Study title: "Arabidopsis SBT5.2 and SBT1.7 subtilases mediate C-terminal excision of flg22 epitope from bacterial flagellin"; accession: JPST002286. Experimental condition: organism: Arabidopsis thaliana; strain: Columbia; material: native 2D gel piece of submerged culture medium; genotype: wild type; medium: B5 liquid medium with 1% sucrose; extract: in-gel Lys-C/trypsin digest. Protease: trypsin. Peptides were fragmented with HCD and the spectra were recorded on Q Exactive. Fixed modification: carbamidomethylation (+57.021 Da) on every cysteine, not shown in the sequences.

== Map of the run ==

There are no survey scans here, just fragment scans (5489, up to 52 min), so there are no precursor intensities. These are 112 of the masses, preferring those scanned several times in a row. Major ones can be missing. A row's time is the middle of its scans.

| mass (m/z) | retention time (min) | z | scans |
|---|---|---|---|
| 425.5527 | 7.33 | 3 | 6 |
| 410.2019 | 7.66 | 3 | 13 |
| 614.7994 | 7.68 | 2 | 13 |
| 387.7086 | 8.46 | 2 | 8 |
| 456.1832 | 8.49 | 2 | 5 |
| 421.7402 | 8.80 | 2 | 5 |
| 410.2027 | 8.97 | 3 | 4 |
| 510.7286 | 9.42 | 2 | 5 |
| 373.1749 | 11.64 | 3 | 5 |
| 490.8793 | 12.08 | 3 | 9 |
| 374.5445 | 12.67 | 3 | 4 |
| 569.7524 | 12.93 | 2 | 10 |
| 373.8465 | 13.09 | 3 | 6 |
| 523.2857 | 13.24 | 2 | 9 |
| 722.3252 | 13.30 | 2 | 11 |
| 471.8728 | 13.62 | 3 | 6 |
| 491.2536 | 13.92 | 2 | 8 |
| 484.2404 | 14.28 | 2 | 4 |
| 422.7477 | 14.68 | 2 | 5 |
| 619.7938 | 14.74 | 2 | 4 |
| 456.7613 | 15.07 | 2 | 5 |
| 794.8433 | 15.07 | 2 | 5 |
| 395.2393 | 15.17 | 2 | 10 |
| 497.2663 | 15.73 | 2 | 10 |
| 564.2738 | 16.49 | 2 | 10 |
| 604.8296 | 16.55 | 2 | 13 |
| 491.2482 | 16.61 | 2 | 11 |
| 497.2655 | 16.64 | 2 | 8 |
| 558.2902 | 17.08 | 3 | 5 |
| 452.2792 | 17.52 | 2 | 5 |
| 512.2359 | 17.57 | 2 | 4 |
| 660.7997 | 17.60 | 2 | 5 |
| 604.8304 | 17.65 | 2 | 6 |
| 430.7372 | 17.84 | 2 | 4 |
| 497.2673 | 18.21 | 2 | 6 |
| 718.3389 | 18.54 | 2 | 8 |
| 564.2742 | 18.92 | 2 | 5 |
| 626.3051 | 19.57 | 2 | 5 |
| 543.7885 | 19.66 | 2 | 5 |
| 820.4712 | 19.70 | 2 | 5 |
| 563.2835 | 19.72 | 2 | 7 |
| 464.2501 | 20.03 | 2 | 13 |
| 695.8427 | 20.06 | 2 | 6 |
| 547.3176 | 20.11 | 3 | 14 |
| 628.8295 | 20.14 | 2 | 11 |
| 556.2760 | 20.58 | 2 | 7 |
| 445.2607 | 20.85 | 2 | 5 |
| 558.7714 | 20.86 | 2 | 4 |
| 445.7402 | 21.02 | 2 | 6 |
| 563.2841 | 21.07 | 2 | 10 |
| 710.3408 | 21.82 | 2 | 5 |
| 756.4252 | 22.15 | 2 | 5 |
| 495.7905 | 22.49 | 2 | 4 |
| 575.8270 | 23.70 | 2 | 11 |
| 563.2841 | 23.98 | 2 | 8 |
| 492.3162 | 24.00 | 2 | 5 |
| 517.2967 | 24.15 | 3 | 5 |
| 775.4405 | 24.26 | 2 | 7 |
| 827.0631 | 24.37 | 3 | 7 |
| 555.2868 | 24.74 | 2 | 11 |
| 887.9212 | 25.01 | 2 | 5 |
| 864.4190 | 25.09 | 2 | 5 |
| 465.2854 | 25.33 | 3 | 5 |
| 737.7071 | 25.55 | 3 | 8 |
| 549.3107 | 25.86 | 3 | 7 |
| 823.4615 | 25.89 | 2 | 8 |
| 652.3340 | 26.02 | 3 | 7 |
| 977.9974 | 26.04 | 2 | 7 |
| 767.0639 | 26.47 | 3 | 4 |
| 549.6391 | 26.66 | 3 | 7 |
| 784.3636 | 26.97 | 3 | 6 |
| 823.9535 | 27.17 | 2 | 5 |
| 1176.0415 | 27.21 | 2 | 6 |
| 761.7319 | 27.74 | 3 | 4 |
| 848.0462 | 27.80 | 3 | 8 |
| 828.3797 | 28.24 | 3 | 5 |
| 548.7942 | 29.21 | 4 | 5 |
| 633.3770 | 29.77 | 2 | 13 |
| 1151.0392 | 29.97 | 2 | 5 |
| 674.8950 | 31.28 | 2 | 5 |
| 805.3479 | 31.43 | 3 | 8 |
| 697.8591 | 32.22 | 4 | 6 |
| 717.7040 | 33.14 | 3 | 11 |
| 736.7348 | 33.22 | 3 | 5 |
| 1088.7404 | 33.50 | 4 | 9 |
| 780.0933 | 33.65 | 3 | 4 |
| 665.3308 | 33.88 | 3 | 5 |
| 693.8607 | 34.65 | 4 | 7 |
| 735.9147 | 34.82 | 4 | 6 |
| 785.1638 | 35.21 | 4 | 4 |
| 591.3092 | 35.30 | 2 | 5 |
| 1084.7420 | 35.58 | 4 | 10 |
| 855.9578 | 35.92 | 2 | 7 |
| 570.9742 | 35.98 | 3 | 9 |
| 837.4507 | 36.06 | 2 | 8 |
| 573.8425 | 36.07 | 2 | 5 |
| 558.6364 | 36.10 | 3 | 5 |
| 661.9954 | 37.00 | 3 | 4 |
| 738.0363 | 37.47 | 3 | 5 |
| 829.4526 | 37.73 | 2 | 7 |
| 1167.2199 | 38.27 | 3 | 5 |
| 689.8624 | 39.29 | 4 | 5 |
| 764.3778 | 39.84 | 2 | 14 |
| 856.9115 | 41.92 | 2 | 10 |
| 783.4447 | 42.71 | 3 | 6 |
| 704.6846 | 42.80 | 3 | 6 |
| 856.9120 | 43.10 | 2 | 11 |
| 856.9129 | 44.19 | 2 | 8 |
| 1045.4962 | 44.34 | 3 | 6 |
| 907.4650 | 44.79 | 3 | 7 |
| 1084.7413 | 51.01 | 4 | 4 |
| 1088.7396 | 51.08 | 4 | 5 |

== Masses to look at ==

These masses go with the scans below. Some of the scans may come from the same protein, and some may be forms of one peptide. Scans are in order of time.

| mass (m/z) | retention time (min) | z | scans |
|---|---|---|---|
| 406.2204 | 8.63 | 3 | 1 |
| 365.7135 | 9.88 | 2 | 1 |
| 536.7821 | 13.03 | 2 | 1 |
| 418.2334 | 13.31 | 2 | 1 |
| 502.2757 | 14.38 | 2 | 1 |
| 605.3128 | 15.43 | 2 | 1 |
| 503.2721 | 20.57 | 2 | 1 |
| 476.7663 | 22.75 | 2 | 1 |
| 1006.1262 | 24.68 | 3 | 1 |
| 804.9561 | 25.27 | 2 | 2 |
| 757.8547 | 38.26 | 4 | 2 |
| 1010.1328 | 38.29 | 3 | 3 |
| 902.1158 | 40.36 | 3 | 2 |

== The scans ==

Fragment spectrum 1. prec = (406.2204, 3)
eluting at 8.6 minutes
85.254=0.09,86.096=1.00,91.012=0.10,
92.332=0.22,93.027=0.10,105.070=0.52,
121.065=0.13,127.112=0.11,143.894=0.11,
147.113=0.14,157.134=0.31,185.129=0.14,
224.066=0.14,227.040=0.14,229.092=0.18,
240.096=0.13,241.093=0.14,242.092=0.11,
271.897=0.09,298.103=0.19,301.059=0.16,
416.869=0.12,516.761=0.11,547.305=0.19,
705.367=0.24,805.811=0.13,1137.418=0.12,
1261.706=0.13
Call: LANNVGTPM[Oxidation]RK 0.90
Peaks accounted for: 86.096 (imm. L/I), 157.134 (a2), 705.367 (y6), 547.305 (y4), 229.092 (internal NN), 147.113 (y1), 185.129 (b2), 516.761 (y9 2+)

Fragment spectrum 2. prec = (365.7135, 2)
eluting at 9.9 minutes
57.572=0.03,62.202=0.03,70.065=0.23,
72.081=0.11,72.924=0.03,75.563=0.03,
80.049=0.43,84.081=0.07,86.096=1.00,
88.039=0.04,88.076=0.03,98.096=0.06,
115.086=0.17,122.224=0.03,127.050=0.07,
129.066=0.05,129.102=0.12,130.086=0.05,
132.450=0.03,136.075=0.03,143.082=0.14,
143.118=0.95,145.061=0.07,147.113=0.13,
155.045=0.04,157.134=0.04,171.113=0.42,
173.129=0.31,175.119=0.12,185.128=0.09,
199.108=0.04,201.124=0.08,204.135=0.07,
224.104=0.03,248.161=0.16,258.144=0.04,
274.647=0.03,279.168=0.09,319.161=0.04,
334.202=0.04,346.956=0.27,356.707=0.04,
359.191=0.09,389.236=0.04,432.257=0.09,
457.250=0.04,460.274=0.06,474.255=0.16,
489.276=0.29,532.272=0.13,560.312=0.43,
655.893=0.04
Call: none found

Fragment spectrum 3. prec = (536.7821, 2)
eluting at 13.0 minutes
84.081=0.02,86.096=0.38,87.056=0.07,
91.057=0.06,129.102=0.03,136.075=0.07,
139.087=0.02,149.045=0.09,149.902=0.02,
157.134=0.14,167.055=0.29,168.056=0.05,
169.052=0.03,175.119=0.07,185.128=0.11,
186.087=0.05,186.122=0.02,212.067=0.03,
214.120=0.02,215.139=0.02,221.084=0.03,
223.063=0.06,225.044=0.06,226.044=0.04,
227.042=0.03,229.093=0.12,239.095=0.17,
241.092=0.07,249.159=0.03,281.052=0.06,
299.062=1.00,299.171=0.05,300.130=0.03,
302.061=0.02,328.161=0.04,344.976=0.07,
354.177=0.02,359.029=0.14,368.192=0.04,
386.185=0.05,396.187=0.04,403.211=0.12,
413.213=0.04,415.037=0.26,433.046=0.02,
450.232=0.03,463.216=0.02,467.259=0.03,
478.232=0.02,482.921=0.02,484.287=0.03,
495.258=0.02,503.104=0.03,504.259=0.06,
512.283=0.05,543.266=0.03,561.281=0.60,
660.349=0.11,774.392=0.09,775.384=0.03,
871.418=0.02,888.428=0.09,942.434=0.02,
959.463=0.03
Relative to scan 1, the neutral mass is about 144.09 Da lighter. Recurring here: scan 1's b2. Shifted by that mass: that scan's y4 to 403.211 (y3 here), y6 to 561.281 (y5 here).
Call: LANNVGTPMR 0.99
Peaks accounted for: 561.281 (y5), 86.096 (imm. L/I), 157.134 (a2), 403.211 (y3), 185.128 (b2), 660.349 (y6), 774.392 (y7), 888.428 (y8), 175.119 (y1), 87.056 (imm. N), 504.259 (y4), 386.185 (y3-NH3), 299.171 (b3), 512.283 (b5), 396.187 (b4-NH3), 328.161 (internal NNV), 413.213 (b4), 484.287 (a5), 300.130 (internal ANN), 543.266 (y5-H2O), 959.463 (y9), 495.258 (b5-NH3)

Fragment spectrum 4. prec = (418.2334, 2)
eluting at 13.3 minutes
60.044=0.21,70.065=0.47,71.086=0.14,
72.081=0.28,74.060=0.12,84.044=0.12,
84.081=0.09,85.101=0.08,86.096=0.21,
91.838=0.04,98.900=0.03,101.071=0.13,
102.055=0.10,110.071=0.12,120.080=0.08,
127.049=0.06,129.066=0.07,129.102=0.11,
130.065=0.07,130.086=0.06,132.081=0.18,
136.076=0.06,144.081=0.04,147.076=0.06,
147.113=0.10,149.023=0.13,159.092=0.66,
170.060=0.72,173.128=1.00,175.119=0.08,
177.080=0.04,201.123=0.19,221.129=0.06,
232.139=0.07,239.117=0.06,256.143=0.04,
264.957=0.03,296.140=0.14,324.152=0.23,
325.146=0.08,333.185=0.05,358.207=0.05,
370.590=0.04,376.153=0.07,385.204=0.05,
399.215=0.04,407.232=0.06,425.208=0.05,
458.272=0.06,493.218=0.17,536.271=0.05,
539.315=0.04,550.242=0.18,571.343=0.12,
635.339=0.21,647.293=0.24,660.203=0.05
Call: TVVEM[Oxidation]LK 0.95
Peaks accounted for: 173.128 (a2), 72.081 (imm. V), 86.096 (imm. L/I), 635.339 (y5), 201.123 (b2), 84.044 (imm. E-H2O), 571.343 (y5-CH4SO), 74.060 (a1), 129.102 (y1-H2O), 102.055 (imm. E), 147.113 (y1), 84.081 (imm. K-NH3), 376.153 (internal VEM[Oxidation]), 130.086 (y1-NH3), 407.232 (y3), 536.271 (y4)
Probable second peptide in the scan: WPGCTGR (2+, m/z 417.19): 175.119 (y1), 232.139 (y2), 333.185 (y3), 493.218 (y4), 550.242 (y5), 647.293 (y6)

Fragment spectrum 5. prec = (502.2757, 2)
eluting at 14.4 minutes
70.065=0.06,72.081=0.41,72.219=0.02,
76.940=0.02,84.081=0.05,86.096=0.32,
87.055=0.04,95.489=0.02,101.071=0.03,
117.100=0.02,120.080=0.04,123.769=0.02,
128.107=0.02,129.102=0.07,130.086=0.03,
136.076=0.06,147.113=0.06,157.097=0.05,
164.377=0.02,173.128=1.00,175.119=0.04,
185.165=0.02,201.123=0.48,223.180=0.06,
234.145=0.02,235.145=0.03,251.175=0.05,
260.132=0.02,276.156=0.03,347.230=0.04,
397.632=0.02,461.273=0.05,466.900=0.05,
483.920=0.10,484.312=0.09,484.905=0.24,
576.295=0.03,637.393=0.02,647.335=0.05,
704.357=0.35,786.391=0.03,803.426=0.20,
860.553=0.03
Call: SLVGADNSIK 0.99
Peaks accounted for: 173.128 (a2), 201.123 (b2), 72.081 (imm. V), 704.357 (y7), 86.096 (imm. L/I), 803.426 (y8), 129.102 (y1-H2O), 147.113 (y1), 84.081 (imm. K-NH3), 647.335 (y6), 157.097 (internal VG), 461.273 (y4), 87.055 (imm. N), 347.230 (y3), 130.086 (y1-NH3), 576.295 (y5), 786.391 (y8-NH3)

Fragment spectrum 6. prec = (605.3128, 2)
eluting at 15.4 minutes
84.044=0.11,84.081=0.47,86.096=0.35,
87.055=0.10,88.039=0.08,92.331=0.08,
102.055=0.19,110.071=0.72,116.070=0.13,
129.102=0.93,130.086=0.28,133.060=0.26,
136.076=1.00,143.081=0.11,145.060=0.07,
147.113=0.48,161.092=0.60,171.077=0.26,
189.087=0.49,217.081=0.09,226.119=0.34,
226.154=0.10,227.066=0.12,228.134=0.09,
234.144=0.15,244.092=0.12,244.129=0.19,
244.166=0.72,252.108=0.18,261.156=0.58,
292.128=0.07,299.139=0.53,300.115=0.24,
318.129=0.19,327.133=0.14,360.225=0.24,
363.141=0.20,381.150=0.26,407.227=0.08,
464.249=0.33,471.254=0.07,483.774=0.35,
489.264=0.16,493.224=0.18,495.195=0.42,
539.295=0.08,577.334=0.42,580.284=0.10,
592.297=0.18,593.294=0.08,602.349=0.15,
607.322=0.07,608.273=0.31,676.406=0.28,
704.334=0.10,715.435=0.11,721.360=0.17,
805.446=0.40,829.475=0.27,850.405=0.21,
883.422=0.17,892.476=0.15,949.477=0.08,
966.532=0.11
Call: DQHNILEVNK 0.99
Peaks accounted for: 129.102 (y1-H2O), 110.071 (imm. H), 261.156 (y2), 147.113 (y1), 84.081 (imm. K-NH3), 495.195 (b4), 483.774 (y8 2+), 86.096 (imm. L/I), 608.273 (b5), 130.086 (y1-NH3), 829.475 (y7), 381.150 (b3), 360.225 (y3), 850.405 (b7), 363.141 (b3-H2O), 102.055 (imm. E), 244.129 (y2-NH3), 721.360 (b6), 489.264 (y4), 602.349 (y5), 244.092 (b2), 227.066 (b2-NH3), 84.044 (imm. E-H2O), 966.532 (y8), 715.435 (y6), 87.055 (imm. N), 704.334 (b6-NH3), 580.284 (a5), 949.477 (b8), 539.295 (y9-NH3 2+), 88.039 (a1), 471.254 (y4-H2O)

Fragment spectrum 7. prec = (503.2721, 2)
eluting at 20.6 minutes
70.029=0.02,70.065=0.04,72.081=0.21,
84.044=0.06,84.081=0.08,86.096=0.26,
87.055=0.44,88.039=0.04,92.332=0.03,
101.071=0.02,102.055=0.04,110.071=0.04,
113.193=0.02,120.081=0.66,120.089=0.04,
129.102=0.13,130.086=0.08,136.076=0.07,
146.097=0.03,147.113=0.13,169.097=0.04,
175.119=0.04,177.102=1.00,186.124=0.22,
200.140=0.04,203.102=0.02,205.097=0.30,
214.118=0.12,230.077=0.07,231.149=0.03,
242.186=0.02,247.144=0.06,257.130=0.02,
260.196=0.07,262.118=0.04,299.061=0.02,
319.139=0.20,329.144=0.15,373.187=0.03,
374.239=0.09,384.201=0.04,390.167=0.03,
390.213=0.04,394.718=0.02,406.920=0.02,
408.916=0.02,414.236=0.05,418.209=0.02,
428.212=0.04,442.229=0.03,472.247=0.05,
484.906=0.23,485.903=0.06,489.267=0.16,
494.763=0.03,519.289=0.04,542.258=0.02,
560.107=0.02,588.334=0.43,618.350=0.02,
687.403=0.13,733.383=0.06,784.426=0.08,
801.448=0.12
Call: GFNVVDNIK 0.99
Peaks accounted for: 177.102 (a2), 120.081 (imm. F), 87.055 (imm. N), 588.334 (y5), 205.097 (b2), 86.096 (imm. L/I), 186.124 (internal NV-CO), 72.081 (imm. V), 319.139 (b3), 489.267 (y4), 329.144 (internal VDN), 147.113 (y1), 687.403 (y6), 129.102 (y1-H2O), 214.118 (internal NV), 801.448 (y7), 374.239 (y3), 130.086 (y1-NH3), 84.081 (imm. K-NH3), 784.426 (y7-NH3), 230.077 (internal DN), 260.196 (y2), 262.118 (internal FN), 88.039 (imm. D), 390.213 (a4), 428.212 (internal NVVD), 442.229 (internal VDNI), 494.763 (parent-NH3 2+), 418.209 (b4), 242.186 (y2-H2O)

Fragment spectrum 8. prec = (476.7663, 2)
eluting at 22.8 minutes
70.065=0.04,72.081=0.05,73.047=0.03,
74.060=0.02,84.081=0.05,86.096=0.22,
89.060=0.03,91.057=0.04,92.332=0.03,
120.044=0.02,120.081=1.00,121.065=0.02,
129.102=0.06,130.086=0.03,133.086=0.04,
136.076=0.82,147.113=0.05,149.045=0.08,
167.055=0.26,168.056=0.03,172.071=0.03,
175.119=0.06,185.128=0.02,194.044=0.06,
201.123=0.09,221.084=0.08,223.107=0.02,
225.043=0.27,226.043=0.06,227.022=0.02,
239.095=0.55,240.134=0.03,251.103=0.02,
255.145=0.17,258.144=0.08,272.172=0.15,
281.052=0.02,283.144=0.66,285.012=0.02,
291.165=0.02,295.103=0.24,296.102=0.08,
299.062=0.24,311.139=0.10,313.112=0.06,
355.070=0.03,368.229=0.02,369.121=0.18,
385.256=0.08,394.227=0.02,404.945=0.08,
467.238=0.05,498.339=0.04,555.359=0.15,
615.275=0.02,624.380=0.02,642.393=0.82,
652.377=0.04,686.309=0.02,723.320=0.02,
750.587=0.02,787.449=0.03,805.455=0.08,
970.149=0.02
Call: FYSGLLPR 0.99
Peaks accounted for: 120.081 (imm. F), 136.076 (imm. Y), 642.393 (y6), 283.144 (a2), 86.096 (imm. L/I), 255.145 (y2-NH3), 555.359 (y5), 272.172 (y2), 311.139 (b2), 385.256 (y3), 805.455 (y7), 258.144 (internal SGL), 175.119 (y1), 70.065 (imm. P), 498.339 (y4), 240.134 (internal SGL-H2O), 787.449 (y7-H2O), 251.103 (internal YS), 624.380 (y6-H2O), 394.227 (y7-H2O 2+), 223.107 (internal YS-CO), 368.229 (y3-NH3)

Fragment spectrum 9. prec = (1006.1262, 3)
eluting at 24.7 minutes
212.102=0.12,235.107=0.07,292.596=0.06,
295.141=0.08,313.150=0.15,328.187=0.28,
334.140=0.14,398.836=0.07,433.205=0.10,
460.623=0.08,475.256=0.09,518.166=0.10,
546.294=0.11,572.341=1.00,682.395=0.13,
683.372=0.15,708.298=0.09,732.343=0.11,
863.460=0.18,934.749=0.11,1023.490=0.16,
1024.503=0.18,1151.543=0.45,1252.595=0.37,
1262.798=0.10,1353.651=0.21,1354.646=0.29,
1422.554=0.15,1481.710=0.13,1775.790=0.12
Call: VIDFACGGGADCAQIQTTGACYQPNTLK 0.90
Peaks accounted for: 572.341 (y5), 1151.543 (y10), 1252.595 (y11), 1354.646 (y12 isotope), 328.187 (b3), 1353.651 (y12), 863.460 (y7), 1023.490 (y8), 313.150 (internal PNT), 683.372 (y6-NH3), 334.140 (internal DFA), 1481.710 (y13), 682.395 (y6-H2O), 212.102 (internal PN), 546.294 (b5), 732.343 (y13-H2O 2+), 475.256 (b4), 295.141 (internal PNT-H2O)

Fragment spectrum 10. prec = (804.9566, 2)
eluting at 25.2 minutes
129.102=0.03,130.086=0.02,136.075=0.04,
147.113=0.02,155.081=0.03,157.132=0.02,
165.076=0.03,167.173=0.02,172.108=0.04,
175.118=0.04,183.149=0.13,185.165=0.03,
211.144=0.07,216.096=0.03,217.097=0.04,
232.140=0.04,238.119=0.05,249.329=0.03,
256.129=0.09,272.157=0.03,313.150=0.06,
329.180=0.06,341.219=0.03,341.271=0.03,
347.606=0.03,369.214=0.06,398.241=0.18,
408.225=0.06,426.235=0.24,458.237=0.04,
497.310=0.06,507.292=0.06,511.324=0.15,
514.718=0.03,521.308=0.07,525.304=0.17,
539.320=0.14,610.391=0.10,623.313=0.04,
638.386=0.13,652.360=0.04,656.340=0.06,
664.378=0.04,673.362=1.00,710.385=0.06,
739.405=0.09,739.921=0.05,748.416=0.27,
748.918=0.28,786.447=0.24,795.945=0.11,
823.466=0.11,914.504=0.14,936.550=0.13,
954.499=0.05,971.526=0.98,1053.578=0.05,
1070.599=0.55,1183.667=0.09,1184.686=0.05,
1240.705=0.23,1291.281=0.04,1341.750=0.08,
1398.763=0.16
Call: LPGTGLVGQIPSGSLGR 0.99
Peaks accounted for: 673.362 (y7), 971.526 (y10), 1070.599 (y11), 748.918 (y16 2+ isotope), 748.416 (y16 2+), 786.447 (y8), 426.235 (b5), 1240.705 (y13), 398.241 (a5), 525.304 (internal PGTGLV), 1398.763 (y15), 511.324 (a6), 539.320 (b6), 914.504 (y9), 936.550 (b10), 183.149 (a2), 638.386 (b7), 823.466 (b9), 795.945 (parent-H2O 2+), 610.391 (a7), 739.405 (y16-H2O 2+), 256.129 (internal PGT), 1183.667 (y12), 1341.750 (y14), 211.144 (b2), 521.308 (b6-H2O), 656.340 (y7-NH3), 408.225 (b5-H2O), 313.150 (internal PGTG), 329.180 (internal GTGL), 369.214 (b4), 238.119 (internal PGT-H2O), 1053.578 (y11-NH3), 954.499 (y10-NH3), 175.118 (y1), 232.140 (y2), 341.219 (a4), 155.081 (internal PG), 216.096 (internal GTG)

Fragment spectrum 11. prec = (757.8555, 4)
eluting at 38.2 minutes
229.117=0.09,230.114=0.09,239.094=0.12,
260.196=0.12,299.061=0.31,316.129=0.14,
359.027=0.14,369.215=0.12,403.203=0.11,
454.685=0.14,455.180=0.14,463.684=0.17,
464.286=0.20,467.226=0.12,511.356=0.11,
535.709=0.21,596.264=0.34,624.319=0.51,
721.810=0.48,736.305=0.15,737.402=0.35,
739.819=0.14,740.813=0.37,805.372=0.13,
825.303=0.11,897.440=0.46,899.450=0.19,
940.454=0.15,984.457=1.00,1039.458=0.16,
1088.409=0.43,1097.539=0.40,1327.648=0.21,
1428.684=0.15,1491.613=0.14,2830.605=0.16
Call: GPPSQECCTAVETALTTQLSCLCGFIK 0.90
Peaks accounted for: 984.457 (y8), 624.319 (y5), 897.440 (y7), 1088.409 (b10), 1097.539 (y9), 737.402 (y6), 596.264 (b6), 464.286 (y4), 467.226 (b5), 260.196 (y2), 230.114 (internal TQ), 229.117 (internal VE)

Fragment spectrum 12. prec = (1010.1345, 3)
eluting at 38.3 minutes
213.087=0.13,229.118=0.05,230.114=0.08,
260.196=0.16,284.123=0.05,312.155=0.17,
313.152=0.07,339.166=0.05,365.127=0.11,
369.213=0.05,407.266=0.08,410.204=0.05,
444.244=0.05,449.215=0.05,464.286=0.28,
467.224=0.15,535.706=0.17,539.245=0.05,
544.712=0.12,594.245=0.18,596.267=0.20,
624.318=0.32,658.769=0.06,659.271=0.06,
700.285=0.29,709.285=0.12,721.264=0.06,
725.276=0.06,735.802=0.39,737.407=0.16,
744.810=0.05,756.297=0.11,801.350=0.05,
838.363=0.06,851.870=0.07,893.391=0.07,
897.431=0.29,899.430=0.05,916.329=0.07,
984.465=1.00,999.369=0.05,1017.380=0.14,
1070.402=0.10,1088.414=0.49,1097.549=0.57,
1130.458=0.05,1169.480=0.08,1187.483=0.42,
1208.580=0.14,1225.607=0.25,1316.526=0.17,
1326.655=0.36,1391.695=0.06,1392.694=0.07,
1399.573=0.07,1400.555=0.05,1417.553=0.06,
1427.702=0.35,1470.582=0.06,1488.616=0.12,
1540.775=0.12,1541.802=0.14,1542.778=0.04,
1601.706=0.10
Same neutral mass as scan 11, in a different charge state and at about the same time. Shared peaks include that scan's b10, y2, y4, y5, y6, y7, y8 and y9.
Call: GPPSQECCTAVETALTTQLSCLCGFIK 0.75 / PGPSQECCTAVETALTTQLSCLCGFIK 0.25
Peaks accounted for under the best match: 984.465 (y8), 1097.549 (y9), 1088.414 (b10), 1187.483 (b11), 1326.655 (y11), 1427.702 (y12), 624.318 (y5), 897.431 (y7), 464.286 (y4), 1225.607 (y10), 596.267 (b6), 1316.526 (b12), 260.196 (y2), 737.407 (y6), 467.224 (b5), 1208.580 (y10-NH3), 1017.380 (b9), 1488.616 (b14), 1540.775 (y13), 365.127 (internal CGF), 756.297 (b7), 1601.706 (b15), 1070.402 (b10-H2O), 1169.480 (b11-H2O), 230.114 (internal TQ), 407.266 (y3), 313.152 (internal PSQ), 916.329 (b8), 1399.573 (b13-H2O), 339.166 (b4), 539.245 (internal PPSQE), 229.118 (internal VE), 1400.555 (b13-NH3), 999.369 (b9-H2O), 449.215 (y7 2+), 410.204 (internal PPSQ), 444.244 (internal LTTQ)

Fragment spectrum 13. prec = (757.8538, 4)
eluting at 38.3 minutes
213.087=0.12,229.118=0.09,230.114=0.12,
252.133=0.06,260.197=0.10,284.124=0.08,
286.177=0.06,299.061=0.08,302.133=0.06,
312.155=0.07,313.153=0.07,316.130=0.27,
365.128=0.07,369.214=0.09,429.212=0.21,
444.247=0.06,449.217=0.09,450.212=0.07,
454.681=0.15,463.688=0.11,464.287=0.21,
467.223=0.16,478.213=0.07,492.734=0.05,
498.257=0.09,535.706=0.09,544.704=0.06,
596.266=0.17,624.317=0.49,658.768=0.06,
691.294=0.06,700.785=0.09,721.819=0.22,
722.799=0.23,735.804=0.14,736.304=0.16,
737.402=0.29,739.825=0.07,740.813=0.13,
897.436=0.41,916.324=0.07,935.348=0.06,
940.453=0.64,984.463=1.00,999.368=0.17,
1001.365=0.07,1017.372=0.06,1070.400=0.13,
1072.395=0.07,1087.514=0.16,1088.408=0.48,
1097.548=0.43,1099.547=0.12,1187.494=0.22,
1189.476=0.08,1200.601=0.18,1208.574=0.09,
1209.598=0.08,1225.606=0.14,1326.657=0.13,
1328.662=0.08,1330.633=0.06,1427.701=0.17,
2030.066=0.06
The same precursor as scan 11 and at about the same time. Shared peaks include that scan's b10, y2, y4, y5, y6, y7, y8 and y9.
Call: GPPSQECCTAVETALTTQLSCLCGFIK 0.99
Peaks accounted for: 984.463 (y8), 624.317 (y5), 1088.408 (b10), 1097.548 (y9), 897.436 (y7), 737.402 (y6), 1187.494 (b11), 464.287 (y4), 596.266 (b6), 1427.701 (y12), 999.368 (b9-H2O), 467.223 (b5), 1225.606 (y10), 1326.657 (y11), 1070.400 (b10-H2O), 230.114 (internal TQ), 260.197 (y2), 1208.574 (y10-NH3), 449.217 (y7 2+), 229.118 (internal VE), 284.124 (internal ETA-H2O), 313.153 (internal PSQ), 478.213 (internal LCGF), 916.324 (b8), 365.128 (internal CGF), 444.247 (internal LTTQ), 1017.372 (b9), 252.133 (b3), 286.177 (internal TAL), 302.133 (internal ETA), 492.734 (y8 2+)

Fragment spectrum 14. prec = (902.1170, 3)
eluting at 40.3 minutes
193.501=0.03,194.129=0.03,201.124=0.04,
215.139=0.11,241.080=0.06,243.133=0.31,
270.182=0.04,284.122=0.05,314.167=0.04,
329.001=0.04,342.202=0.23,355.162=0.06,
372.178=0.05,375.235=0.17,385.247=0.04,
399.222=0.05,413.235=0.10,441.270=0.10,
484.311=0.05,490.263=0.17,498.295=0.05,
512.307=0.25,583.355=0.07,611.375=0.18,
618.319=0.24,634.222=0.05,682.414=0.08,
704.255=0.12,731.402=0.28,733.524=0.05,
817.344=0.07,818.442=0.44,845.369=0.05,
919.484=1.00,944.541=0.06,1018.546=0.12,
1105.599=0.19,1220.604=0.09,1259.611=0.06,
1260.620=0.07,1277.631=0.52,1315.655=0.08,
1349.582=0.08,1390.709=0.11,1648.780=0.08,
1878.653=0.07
Call: LEVVAVADCVEEIGDSVTSLQDSIR 0.99
Peaks accounted for: 919.484 (y8), 1277.631 (y12), 818.442 (y7), 243.133 (b2), 731.402 (y6), 512.307 (b5), 618.319 (y5), 342.202 (b3), 611.375 (b6), 375.235 (y3), 490.263 (y4), 1018.546 (y9), 1390.709 (y13), 215.139 (a2), 441.270 (b4), 1220.604 (y11), 682.414 (b7), 1648.780 (y15), 1260.620 (y12-NH3), 1259.611 (y12-H2O), 399.222 (internal EVVA), 484.311 (a5), 372.178 (internal EEI), 270.182 (internal VVA), 201.124 (internal VT)

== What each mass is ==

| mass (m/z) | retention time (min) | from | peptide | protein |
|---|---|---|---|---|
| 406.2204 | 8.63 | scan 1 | LANNVGTPM[Oxidation]RK | glucan endo-1,3-beta-D-glucosidase (A0A7G2EIU4) |
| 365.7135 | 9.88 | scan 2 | unknown | - |
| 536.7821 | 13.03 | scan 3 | LANNVGTPMR | glucan endo-1,3-beta-D-glucosidase (A0A7G2EIU4) |
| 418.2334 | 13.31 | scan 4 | TVVEM[Oxidation]LK | glucan endo-1,3-beta-D-glucosidase (A0A7G2EIU4) |
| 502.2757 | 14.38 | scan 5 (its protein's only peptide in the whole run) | SLVGADNSIK | Protein kinase domain-containing protein (A0A5S9XDU5) (rests on one peptide) |
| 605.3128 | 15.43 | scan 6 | DQHNILEVNK | ENODL19 |
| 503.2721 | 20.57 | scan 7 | GFNVVDNIK | PER53 |
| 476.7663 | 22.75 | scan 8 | FYSGLLPR | glucan endo-1,3-beta-D-glucosidase (A0A7G2EIU4) |
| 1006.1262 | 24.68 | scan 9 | VIDFACGGGADCAQIQTTGACYQPNTLK | At1g26450 |
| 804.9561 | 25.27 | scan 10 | LPGTGLVGQIPSGSLGR | At2g26730 |
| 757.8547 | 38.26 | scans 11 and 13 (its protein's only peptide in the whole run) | GPPSQECCTAVETALTTQLSCLCGFIK | LTPG24 (rests on one peptide) |
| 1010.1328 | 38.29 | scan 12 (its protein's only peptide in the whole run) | GPPSQECCTAVETALTTQLSCLCGFIK (uncertain) | LTPG24, if the peptide is right (rests on one peptide) |
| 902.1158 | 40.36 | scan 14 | LEVVAVADCVEEIGDSVTSLQDSIR | PMEI10 |

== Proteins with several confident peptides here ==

- Scans 1, 3, 4 and 8: 4 peptides of glucan endo-1,3-beta-D-glucosidase (AT9943_LOCUS10046, A0A7G2EIU4, Arabidopsis thaliana). These scans cover residues 49-55 and 292-310 of its 491 residues.